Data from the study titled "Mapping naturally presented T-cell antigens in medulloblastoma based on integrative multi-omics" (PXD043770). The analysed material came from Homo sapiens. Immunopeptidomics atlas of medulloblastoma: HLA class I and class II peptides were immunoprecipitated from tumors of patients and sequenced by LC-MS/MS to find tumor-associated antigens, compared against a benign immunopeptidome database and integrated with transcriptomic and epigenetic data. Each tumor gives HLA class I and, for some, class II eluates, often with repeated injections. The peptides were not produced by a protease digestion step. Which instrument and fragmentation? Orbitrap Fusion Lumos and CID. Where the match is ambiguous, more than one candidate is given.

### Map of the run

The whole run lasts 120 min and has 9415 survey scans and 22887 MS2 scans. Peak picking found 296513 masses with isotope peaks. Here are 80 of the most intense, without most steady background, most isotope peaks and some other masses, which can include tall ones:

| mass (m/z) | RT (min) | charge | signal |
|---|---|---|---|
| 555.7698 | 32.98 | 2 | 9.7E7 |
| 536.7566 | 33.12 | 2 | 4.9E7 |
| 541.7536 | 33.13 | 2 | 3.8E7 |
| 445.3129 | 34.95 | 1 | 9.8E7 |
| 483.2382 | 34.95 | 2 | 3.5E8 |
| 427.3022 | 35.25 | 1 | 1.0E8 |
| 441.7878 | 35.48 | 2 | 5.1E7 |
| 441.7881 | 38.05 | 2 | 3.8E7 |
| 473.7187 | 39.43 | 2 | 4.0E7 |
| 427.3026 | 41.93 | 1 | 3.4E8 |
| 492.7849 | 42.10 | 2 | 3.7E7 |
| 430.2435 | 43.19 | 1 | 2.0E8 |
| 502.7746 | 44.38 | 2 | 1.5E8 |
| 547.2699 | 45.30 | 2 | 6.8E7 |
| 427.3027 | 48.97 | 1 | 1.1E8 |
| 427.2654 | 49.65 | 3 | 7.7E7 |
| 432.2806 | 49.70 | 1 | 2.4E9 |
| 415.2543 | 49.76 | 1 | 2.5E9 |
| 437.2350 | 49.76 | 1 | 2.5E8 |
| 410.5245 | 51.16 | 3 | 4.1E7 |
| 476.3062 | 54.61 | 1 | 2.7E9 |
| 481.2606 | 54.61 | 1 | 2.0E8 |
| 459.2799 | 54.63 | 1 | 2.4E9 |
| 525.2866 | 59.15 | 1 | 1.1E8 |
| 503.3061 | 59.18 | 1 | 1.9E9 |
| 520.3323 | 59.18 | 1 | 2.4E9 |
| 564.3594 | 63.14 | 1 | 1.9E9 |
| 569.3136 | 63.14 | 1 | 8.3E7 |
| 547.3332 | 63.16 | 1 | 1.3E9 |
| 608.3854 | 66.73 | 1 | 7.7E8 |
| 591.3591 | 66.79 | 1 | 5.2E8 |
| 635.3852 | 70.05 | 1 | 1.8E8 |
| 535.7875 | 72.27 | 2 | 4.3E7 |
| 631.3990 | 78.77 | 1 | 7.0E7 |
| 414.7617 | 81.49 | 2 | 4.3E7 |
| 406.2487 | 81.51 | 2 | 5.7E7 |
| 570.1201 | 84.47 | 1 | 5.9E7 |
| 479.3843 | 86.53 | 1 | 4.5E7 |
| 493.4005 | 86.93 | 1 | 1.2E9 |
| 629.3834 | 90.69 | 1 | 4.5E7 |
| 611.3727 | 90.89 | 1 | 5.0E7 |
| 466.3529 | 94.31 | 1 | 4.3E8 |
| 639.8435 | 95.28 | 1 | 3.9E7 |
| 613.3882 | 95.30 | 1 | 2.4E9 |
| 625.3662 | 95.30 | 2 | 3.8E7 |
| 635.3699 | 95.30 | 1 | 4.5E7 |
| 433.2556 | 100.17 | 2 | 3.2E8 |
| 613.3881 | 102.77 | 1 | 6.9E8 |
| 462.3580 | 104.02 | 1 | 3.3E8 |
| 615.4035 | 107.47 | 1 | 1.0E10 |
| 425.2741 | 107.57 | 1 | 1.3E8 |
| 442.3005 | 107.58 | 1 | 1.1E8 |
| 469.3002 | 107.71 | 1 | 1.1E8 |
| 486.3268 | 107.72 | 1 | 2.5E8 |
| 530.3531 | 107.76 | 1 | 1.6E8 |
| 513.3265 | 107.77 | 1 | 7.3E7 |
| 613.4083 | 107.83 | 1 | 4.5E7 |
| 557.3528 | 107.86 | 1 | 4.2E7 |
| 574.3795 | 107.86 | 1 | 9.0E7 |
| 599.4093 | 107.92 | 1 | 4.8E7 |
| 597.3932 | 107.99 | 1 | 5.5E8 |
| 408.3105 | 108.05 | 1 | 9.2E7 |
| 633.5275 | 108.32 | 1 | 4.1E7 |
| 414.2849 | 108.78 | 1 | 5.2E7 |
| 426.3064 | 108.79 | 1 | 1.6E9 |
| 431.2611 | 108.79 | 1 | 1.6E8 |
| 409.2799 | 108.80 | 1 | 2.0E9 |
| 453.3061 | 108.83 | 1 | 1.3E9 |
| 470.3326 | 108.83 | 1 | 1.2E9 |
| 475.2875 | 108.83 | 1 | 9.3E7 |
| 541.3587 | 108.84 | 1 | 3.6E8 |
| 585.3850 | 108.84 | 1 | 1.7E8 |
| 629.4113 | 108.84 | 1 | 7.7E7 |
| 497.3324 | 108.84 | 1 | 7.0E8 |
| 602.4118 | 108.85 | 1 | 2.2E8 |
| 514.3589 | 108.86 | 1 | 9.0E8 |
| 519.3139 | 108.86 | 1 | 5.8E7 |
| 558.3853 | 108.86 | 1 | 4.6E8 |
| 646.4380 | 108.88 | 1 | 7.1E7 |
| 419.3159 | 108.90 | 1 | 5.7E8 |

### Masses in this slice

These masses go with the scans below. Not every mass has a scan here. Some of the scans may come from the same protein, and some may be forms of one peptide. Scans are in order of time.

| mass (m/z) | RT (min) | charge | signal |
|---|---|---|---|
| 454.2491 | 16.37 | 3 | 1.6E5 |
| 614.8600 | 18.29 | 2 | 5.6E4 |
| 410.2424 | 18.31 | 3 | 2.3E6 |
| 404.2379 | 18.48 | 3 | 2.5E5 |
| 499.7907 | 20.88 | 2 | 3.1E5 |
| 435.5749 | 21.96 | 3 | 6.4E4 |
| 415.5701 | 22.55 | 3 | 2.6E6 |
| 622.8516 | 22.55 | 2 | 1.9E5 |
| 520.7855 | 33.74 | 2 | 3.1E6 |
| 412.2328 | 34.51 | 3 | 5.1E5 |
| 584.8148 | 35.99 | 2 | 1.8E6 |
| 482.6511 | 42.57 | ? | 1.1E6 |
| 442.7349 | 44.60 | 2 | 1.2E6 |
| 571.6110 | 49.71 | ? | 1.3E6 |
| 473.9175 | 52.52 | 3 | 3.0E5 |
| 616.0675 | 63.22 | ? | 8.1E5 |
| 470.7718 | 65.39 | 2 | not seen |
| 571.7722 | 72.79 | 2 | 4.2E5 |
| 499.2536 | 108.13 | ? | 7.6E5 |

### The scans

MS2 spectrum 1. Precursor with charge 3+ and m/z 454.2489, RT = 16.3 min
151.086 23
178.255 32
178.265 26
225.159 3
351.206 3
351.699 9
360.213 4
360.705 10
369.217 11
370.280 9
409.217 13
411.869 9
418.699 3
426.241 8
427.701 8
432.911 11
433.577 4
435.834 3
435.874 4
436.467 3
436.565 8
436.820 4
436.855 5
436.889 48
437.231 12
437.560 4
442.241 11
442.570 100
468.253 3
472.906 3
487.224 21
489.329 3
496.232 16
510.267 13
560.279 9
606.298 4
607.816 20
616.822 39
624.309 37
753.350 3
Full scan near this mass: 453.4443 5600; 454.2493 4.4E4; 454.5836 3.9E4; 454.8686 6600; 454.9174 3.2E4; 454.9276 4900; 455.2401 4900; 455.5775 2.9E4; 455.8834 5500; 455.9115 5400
Ions assigned:
| m/z | ion |
|---|---|
| 616.82 | y10++ |
| 624.31 | y5 |
| 487.22 | y8-H2O++ |
| 607.82 | y10-H2O++ |
| 496.23 | y8++ |
| 510.27 | y4 |
| 409.22 | y3 |
| 369.22 | b6++ |
| 360.71 | b6-NH3++ |
| 560.28 | y9++ |
| 370.28 | b3 |
| 427.70 | y7++ |
| 426.24 | b7++ |
| 360.21 | b6-H2O++ |
| 606.30 | y5-H2O |
| 489.33 | b4-H2O |
| 468.25 | b8-NH3++ |
| 418.70 | y7-H2O++ |
| 225.16 | b2-NH3 |
| 753.35 | y6 |
Call: KLKHTENTFSR, high
Protein: Caldesmon (CALD1, Q05682)

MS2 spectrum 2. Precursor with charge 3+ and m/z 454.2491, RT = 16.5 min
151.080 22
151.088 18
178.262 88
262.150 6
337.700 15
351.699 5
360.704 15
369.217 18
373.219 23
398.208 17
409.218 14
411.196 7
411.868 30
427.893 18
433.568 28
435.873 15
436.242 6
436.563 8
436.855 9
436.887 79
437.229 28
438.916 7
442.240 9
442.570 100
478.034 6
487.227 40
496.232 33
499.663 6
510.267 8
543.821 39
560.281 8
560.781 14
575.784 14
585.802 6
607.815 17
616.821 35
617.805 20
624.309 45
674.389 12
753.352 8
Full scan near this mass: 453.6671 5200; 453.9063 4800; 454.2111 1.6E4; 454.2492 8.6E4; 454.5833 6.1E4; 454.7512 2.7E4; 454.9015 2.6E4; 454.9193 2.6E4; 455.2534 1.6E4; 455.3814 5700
The same precursor as scan 1 and at about the same time. Shared peaks include scan 1's b6++, y3, y4, y5, y6, y8++, y9++ and y10++.
Ions assigned:
| m/z | ion |
|---|---|
| 624.31 | y5 |
| 487.23 | y8-H2O++ |
| 616.82 | y10++ |
| 496.23 | y8++ |
| 369.22 | b6++ |
| 607.82 | y10-H2O++ |
| 360.70 | b6-NH3++ |
| 409.22 | y3 |
| 510.27 | y4 |
| 560.28 | y9++ |
| 753.35 | y6 |
| 262.15 | y2 |
Call: KLKHTENTFSR, high
Protein: Caldesmon (CALD1, Q05682)

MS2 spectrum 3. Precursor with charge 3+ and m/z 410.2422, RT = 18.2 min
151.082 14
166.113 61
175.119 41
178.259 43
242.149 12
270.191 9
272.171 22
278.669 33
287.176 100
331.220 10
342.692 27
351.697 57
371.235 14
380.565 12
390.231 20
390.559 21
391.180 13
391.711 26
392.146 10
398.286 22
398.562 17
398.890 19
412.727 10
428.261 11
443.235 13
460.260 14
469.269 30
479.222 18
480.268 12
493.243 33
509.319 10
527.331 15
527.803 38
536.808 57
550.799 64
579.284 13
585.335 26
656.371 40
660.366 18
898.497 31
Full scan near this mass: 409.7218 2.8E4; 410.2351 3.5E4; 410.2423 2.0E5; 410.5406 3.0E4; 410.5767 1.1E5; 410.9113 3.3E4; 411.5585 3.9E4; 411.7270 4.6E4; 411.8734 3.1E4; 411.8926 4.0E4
Ions assigned:
| m/z | ion |
|---|---|
| 287.18 | y4++ |
| 166.11 | y2++ |
| 351.70 | y5++ |
| 536.81 | y8++ |
| 175.12 | y1 |
| 656.37 | b5 |
| 527.80 | b8++ |
| 898.50 | b7 |
| 342.69 | y5-H2O++ |
| 398.29 | b3 |
| 527.33 | b4 |
| 460.26 | y3 |
| 443.24 | y3-NH3 |
| 480.27 | y7++ |
| 331.22 | y2 |
| 509.32 | b4-H2O |
| 270.19 | b2 |
Call: RLKEEIERR, high
Protein: Caldesmon (CALD1, Q05682)

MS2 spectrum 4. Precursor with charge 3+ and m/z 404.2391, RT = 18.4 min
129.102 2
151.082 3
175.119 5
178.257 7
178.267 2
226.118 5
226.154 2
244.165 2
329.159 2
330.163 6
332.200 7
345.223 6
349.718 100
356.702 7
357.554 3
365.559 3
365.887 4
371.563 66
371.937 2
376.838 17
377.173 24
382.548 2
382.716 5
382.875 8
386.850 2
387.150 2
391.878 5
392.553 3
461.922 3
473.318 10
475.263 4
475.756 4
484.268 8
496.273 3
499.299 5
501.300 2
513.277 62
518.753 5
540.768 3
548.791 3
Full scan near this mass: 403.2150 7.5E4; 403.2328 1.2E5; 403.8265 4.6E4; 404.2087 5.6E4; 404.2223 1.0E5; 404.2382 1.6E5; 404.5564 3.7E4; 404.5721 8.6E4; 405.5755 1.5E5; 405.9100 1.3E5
Ions assigned:
| m/z | ion |
|---|---|
| 349.72 | y6++ |
| 513.28 | b4 |
| 473.32 | y4 |
| 345.22 | y3 |
| 226.12 | PQ internal |
| 175.12 | y1 |
Call: RLQDPQKVAR, fairly high
Protein: Sphingosine-1-phosphate phosphatase 1 (SGPP1, Q9BX95)

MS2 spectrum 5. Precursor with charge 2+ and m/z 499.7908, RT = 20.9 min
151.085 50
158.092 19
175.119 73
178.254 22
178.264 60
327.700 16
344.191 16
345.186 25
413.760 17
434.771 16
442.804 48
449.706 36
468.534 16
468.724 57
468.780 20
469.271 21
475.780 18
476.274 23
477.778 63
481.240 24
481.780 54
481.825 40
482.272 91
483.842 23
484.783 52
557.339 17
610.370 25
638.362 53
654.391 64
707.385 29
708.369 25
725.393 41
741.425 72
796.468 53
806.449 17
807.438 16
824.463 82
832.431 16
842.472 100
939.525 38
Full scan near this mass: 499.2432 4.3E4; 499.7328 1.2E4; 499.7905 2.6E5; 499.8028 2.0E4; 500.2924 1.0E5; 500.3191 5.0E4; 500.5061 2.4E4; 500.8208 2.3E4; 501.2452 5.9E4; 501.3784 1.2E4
Ions assigned:
| m/z | ion |
|---|---|
| 842.47 | y8 |
| 824.46 | b8 |
| 175.12 | y1 |
| 741.43 | y7 |
| 654.39 | y6 |
| 796.47 | a8 |
| 638.36 | b6 |
| 725.39 | b7 |
| 707.39 | b7-H2O |
| 345.19 | b3 |
| 610.37 | a6 |
| 708.37 | b7-NH3 |
| 158.09 | y1-NH3 |
| 557.34 | y5 |
| 806.45 | b8-H2O |
| 344.19 | y3-NH3 |
| 327.70 | y6++ |
| 807.44 | b8-NH3 |
Call: RTSPPVSVR, high
Protein: Syntaphilin (SNPH, O15079)

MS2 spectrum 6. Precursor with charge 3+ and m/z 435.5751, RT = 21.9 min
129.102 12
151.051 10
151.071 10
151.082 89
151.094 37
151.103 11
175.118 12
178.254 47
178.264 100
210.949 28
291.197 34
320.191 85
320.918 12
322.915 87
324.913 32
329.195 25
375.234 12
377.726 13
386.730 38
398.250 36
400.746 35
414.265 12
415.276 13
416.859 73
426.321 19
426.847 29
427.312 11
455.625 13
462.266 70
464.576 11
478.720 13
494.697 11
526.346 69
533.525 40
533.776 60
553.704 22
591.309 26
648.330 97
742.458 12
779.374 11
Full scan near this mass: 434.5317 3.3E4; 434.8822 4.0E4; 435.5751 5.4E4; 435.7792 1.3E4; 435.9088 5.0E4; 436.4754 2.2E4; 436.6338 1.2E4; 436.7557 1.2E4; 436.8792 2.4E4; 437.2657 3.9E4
Ions assigned:
| m/z | ion |
|---|---|
| 648.33 | y6 |
| 320.19 | b5-H2O++ |
| 462.27 | y4 |
| 526.35 | b4 |
| 398.25 | b3 |
| 591.31 | y5 |
| 329.20 | b5++ |
| 175.12 | y1 |
| 375.23 | y3 |
| 779.37 | y7 |
Call: RLQKMGESSLR, high
Protein: SWI/SNF-related matrix-associated actin-dependent regulator of chromatin subfamily A member 1 (SMARCA1, P28370)

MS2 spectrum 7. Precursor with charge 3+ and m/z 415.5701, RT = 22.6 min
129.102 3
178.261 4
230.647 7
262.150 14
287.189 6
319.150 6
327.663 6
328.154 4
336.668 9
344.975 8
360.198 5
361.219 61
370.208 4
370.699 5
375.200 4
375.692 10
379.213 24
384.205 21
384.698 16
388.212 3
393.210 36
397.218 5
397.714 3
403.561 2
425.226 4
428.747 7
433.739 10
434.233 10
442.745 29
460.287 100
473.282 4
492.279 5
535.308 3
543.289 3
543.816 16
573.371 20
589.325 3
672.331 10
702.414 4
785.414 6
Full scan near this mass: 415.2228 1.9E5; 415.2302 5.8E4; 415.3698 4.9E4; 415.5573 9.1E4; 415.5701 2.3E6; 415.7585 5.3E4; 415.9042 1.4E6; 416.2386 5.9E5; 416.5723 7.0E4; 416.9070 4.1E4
Ions assigned:
| m/z | ion |
|---|---|
| 460.29 | y4 |
| 361.22 | y3 |
| 393.21 | b7++ |
| 442.75 | b8++ |
| 384.21 | b7-H2O++ |
| 573.37 | y5 |
| 543.82 | y9++ |
| 384.70 | b7-NH3++ |
| 262.15 | y2 |
| 433.74 | b8-H2O++ |
| 434.23 | b8-NH3++ |
| 672.33 | b6 |
| 336.67 | b6++ |
| 230.65 | y4++ |
| 287.19 | y5++ |
| 785.41 | b7 |
| 327.66 | b6-H2O++ |
| 492.28 | b9++ |
| 397.22 | b4-H2O |
| 328.15 | b6-NH3++ |
| 702.41 | y6 |
| 543.29 | b5 |
| 535.31 | y9-NH3++ |
Call: GTKQQEIVVSR, high
Protein: Splicing factor 3B subunit 3 (SF3B3, Q15393)

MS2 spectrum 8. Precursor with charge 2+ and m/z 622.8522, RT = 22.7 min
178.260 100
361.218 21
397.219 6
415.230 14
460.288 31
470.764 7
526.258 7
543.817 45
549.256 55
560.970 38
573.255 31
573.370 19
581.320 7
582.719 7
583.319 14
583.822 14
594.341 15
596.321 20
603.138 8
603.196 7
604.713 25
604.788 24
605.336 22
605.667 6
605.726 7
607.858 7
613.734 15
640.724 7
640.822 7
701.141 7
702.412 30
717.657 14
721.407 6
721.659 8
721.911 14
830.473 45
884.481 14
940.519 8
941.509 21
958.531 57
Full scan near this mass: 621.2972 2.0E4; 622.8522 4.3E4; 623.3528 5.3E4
The same neutral mass as scan 7, at another charge and at about the same time. The peaks in common include that scan's y3, y4, y5, y6 and y9++.
Ions assigned:
| m/z | ion |
|---|---|
| 958.53 | y8 |
| 830.47 | y7 |
| 543.82 | y9++ |
| 460.29 | y4 |
| 702.41 | y6 |
| 361.22 | y3 |
| 941.51 | y8-NH3 |
| 573.37 | y5 |
| 594.34 | y10++ |
| 415.23 | b4 |
| 884.48 | b8 |
| 940.52 | y8-H2O |
| 526.26 | b5-NH3 |
| 470.76 | y8-H2O++ |
| 397.22 | b4-H2O |
Call: GTKQQEIVVSR, high
Protein: Splicing factor 3B subunit 3 (SF3B3, Q15393)

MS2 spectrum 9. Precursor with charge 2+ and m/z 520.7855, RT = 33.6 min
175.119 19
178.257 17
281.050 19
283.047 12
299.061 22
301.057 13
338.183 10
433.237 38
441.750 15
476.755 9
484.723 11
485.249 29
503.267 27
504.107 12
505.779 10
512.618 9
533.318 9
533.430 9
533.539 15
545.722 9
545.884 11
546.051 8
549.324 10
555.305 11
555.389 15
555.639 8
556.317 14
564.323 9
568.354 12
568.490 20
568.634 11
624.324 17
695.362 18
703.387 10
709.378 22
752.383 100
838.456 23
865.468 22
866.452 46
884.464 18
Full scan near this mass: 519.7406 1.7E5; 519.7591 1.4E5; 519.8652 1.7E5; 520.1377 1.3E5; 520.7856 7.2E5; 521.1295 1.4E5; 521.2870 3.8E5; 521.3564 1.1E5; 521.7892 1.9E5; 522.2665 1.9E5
Ions assigned:
| m/z | ion |
|---|---|
| 752.38 | y6-NH3 |
| 866.45 | b8 |
| 433.24 | y7-NH3++ |
| 485.25 | y3 |
| 838.46 | a8 |
| 865.47 | y7-NH3 |
| 175.12 | y1 |
| 695.36 | y5-NH3 |
| 624.32 | y4-NH3 |
| 441.75 | y7++ |
| 556.32 | b6 |
| 703.39 | b7 |
| 338.18 | y2 |
| 476.76 | y8-NH3++ |
Call: ASLGARFYR, high
Protein: NADH dehydrogenase [ubiquinone] 1 alpha subcomplex subunit 4-like 2 (NDUFA4L2, Q9NRX3)

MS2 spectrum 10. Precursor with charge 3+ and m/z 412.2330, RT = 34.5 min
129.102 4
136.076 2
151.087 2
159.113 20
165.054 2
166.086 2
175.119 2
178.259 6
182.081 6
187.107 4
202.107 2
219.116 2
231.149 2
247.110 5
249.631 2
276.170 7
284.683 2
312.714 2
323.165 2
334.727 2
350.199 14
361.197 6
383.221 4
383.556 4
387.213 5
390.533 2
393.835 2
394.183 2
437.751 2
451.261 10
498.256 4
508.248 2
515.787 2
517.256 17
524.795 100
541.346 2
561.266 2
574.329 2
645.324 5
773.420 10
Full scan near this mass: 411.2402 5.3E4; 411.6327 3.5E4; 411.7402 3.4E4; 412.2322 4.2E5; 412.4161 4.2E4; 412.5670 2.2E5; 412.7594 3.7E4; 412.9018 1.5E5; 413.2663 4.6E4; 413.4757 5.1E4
Ions assigned:
| m/z | ion |
|---|---|
| 524.80 | y7++ |
| 159.11 | a2 |
| 350.20 | y7+++ |
| 773.42 | y5 |
| 451.26 | y6++ |
| 276.17 | FK internal |
| 361.20 | y2 |
| 645.32 | y4 |
| 387.21 | y5++ |
| 498.26 | y3 |
| 187.11 | b2 |
| 383.56 | y8+++ isotope |
| 383.22 | y8+++ |
| 574.33 | y8++ |
| 437.75 | b7++ |
| 323.17 | y4++ |
| 249.63 | y3++ |
| 175.12 | y1 |
Call: SVFKKFHWR, high
Protein: SWI/SNF-related matrix-associated actin-dependent regulator of chromatin subfamily A member 1 (SMARCA1, P28370)

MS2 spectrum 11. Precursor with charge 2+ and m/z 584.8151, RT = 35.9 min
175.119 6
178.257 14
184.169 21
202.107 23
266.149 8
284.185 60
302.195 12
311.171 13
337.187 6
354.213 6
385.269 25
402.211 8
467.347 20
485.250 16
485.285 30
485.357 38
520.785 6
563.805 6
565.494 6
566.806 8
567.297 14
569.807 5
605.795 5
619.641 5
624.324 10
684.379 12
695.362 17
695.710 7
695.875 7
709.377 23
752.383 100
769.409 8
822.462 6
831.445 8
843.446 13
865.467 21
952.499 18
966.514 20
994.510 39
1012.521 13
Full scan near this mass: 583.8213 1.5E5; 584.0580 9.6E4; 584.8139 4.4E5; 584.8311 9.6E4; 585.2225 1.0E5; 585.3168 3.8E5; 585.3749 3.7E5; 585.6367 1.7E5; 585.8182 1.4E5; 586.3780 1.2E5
Relative to scan 9, the neutral mass is about 128.06 Da heavier. The peaks in common include that scan's y1 and y3. Shifted by that mass: that scan's b6 to 684.38 (b8 here), b7 to 831.45 (b9 here), b8 to 994.51 (b10 here).
Ions assigned:
| m/z | ion |
|---|---|
| 752.38 | y6-NH3 |
| 994.51 | b10 |
| 865.47 | y7-NH3 |
| 966.51 | a10 |
| 952.50 | y8-NH3 |
| 695.36 | y5-NH3 |
| 485.25 | y3 |
| 684.38 | b8 |
| 624.32 | y4-NH3 |
| 769.41 | y6 |
| 831.45 | b9 |
| 175.12 | y1 |
| 520.79 | y9++ |
Call: AGASLGARFYR, high
Protein: NADH dehydrogenase [ubiquinone] 1 alpha subcomplex subunit 4-like 2 (NDUFA4L2, Q9NRX3)

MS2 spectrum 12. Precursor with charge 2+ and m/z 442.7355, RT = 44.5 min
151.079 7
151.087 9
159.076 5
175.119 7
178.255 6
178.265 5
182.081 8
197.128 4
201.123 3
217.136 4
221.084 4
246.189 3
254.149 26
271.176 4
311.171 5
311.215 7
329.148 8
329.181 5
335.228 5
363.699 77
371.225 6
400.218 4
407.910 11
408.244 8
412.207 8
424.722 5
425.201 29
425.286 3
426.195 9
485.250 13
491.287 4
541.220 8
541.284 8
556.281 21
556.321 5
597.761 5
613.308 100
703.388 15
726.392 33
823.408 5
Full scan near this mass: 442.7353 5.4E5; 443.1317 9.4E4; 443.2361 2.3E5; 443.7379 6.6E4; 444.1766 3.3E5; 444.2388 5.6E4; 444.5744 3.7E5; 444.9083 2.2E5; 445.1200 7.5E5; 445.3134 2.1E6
Relative to scan 9, this peptide measures about 156.10 Da lighter. The peaks in common include that scan's b6 and b7. Moved by the same mass, divided by the ion's charge: scan 9's y2 to 182.08 (y1 here), y3 to 329.15 (y2 here), y7++ to 363.70 (y6++ here).
Ions assigned:
| m/z | ion |
|---|---|
| 613.31 | y5 |
| 363.70 | y6++ |
| 726.39 | y6 |
| 254.15 | b3-H2O |
| 556.28 | y4 |
| 703.39 | b7 |
| 485.25 | y3 |
| 182.08 | y1 |
| 329.15 | y2 |
| 159.08 | b2 |
| 329.18 | b4 |
| 556.32 | b6 |
| 311.17 | b4-H2O |
| 400.22 | b5 |
| 201.12 | SL internal |
Call: ASLGARFY, high
Protein: NADH dehydrogenase [ubiquinone] 1 alpha subcomplex subunit 4-like 2 (NDUFA4L2, Q9NRX3)

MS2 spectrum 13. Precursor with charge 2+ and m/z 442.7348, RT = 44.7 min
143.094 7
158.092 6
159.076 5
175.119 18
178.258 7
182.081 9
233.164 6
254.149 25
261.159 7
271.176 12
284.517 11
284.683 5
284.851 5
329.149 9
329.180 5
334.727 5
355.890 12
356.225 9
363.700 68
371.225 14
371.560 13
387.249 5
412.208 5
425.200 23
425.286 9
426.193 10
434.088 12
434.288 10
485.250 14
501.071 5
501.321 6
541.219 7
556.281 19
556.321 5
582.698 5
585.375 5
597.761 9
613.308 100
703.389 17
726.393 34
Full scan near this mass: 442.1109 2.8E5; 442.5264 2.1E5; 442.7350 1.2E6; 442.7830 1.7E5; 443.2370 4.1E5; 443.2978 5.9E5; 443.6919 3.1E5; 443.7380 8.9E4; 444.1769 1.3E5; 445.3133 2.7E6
The same precursor as scan 12 and at about the same time. Shared peaks include that scan's b7, y1, y2, y3, y4, y5, y6 and y6++.
Ions assigned:
| m/z | ion |
|---|---|
| 613.31 | y5 |
| 363.70 | y6++ |
| 726.39 | y6 |
| 254.15 | b3-H2O |
| 556.28 | y4 |
| 703.39 | b7 |
| 485.25 | y3 |
| 329.15 | y2 |
| 182.08 | y1 |
| 556.32 | b6 |
| 159.08 | b2 |
| 329.18 | b4 |
Call: ASLGARFY, high
Protein: NADH dehydrogenase [ubiquinone] 1 alpha subcomplex subunit 4-like 2 (NDUFA4L2, Q9NRX3)

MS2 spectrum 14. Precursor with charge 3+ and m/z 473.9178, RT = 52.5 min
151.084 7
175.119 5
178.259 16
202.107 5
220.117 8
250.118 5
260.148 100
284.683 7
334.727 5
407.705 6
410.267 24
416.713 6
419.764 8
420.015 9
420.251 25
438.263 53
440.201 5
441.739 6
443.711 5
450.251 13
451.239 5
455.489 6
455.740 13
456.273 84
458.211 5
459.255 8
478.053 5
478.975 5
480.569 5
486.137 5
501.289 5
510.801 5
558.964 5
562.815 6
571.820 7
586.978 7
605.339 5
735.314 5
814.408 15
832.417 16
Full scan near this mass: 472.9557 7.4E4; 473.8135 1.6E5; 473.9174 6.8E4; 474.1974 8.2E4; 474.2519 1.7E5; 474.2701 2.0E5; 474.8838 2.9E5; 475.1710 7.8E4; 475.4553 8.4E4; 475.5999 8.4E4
Ions assigned:
| m/z | ion |
|---|---|
| 832.42 | b7 |
| 814.41 | b7-H2O |
| 571.82 | y9++ |
| 407.71 | b7-H2O++ |
| 562.82 | y9-H2O++ |
| 416.71 | b7++ |
| 175.12 | y1 |
| 458.21 | y3-NH3 |
| 250.12 | a2 |
Call: NYKPLDTIWNR, fairly high
Protein: Nicotinamide riboside kinase 1 (NMRK1, Q9NWW6)

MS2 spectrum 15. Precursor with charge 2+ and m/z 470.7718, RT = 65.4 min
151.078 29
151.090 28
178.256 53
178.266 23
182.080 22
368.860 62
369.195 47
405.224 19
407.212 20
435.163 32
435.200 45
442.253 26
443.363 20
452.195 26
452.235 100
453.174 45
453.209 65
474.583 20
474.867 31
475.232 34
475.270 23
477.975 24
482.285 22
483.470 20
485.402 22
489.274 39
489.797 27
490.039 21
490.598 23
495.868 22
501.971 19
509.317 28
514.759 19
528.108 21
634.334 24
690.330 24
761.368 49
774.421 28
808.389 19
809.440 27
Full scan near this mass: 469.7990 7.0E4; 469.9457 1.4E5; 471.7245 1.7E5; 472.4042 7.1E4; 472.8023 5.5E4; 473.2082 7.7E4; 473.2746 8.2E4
Ions assigned: none
Call: none found

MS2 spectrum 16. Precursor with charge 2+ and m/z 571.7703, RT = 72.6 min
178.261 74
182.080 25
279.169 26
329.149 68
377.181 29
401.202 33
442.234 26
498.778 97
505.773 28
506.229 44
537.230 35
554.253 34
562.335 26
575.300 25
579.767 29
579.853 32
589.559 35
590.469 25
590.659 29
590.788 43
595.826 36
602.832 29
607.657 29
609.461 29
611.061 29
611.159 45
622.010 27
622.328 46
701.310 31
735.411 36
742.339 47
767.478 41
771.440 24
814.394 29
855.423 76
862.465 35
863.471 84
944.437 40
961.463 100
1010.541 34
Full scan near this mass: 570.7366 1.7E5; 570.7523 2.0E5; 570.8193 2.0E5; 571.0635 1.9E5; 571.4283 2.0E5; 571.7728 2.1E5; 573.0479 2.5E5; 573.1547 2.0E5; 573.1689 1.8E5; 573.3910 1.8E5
Ions assigned:
| m/z | ion |
|---|---|
| 961.46 | b9 |
| 855.42 | y7 |
| 329.15 | y2 |
| 742.34 | y6 |
| 944.44 | b9-NH3 |
| 554.25 | b6-H2O |
| 401.20 | b4 |
| 701.31 | b7 |
| 814.39 | b8 |
| 442.23 | y3 |
| 182.08 | y1 |
Call: GTELGNELFY, high
Protein: Sphingosine-1-phosphate phosphatase 1 (SGPP1, Q9BX95)

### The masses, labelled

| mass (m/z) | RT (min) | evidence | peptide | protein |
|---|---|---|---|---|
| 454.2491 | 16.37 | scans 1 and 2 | KLKHTENTFSR | CALD1 |
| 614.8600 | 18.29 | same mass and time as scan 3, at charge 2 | RLKEEIERR | CALD1 |
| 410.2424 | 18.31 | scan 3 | RLKEEIERR | CALD1 |
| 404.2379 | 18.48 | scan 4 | RLQDPQKVAR | SGPP1 |
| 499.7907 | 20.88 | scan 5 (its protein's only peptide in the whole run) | RTSPPVSVR | SNPH (rests on one peptide) |
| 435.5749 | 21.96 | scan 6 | RLQKMGESSLR | SMARCA1 |
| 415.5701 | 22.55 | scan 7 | GTKQQEIVVSR | SF3B3 |
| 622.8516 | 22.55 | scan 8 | GTKQQEIVVSR | SF3B3 |
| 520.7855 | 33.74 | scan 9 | ASLGARFYR | NDUFA4L2 |
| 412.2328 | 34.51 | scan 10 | SVFKKFHWR | SMARCA1 |
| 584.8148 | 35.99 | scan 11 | AGASLGARFYR | NDUFA4L2 |
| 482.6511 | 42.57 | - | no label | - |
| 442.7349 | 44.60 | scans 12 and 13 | ASLGARFY | NDUFA4L2 |
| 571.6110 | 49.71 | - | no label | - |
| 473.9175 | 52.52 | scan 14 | NYKPLDTIWNR | NMRK1 |
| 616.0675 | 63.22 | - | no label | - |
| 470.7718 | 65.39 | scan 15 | no label | - |
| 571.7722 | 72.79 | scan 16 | GTELGNELFY | SGPP1 |
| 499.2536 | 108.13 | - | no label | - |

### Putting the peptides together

- Scans 1, 2 and 3: 2 peptides of Caldesmon (CALD1, Q05682). These scans cover residues 502-512 and 603-611 of its 793 residues.
- Scans 4 and 16: 2 peptides of Sphingosine-1-phosphate phosphatase 1 (SGPP1, Q9BX95). These scans cover residues 13-22 and 135-144 of its 441 residues.
- Scans 6 and 10: 2 peptides of SWI/SNF-related matrix-associated actin-dependent regulator of chromatin subfamily A member 1 (SMARCA1, P28370). These scans cover residues 298-306 and 694-704 of its 1042 residues.
- Scans 9, 11, 12 and 13: 3 peptides of NADH dehydrogenase [ubiquinone] 1 alpha subcomplex subunit 4-like 2 (NDUFA4L2, Q9NRX3). These scans cover residues 2-12 of its 87 residues.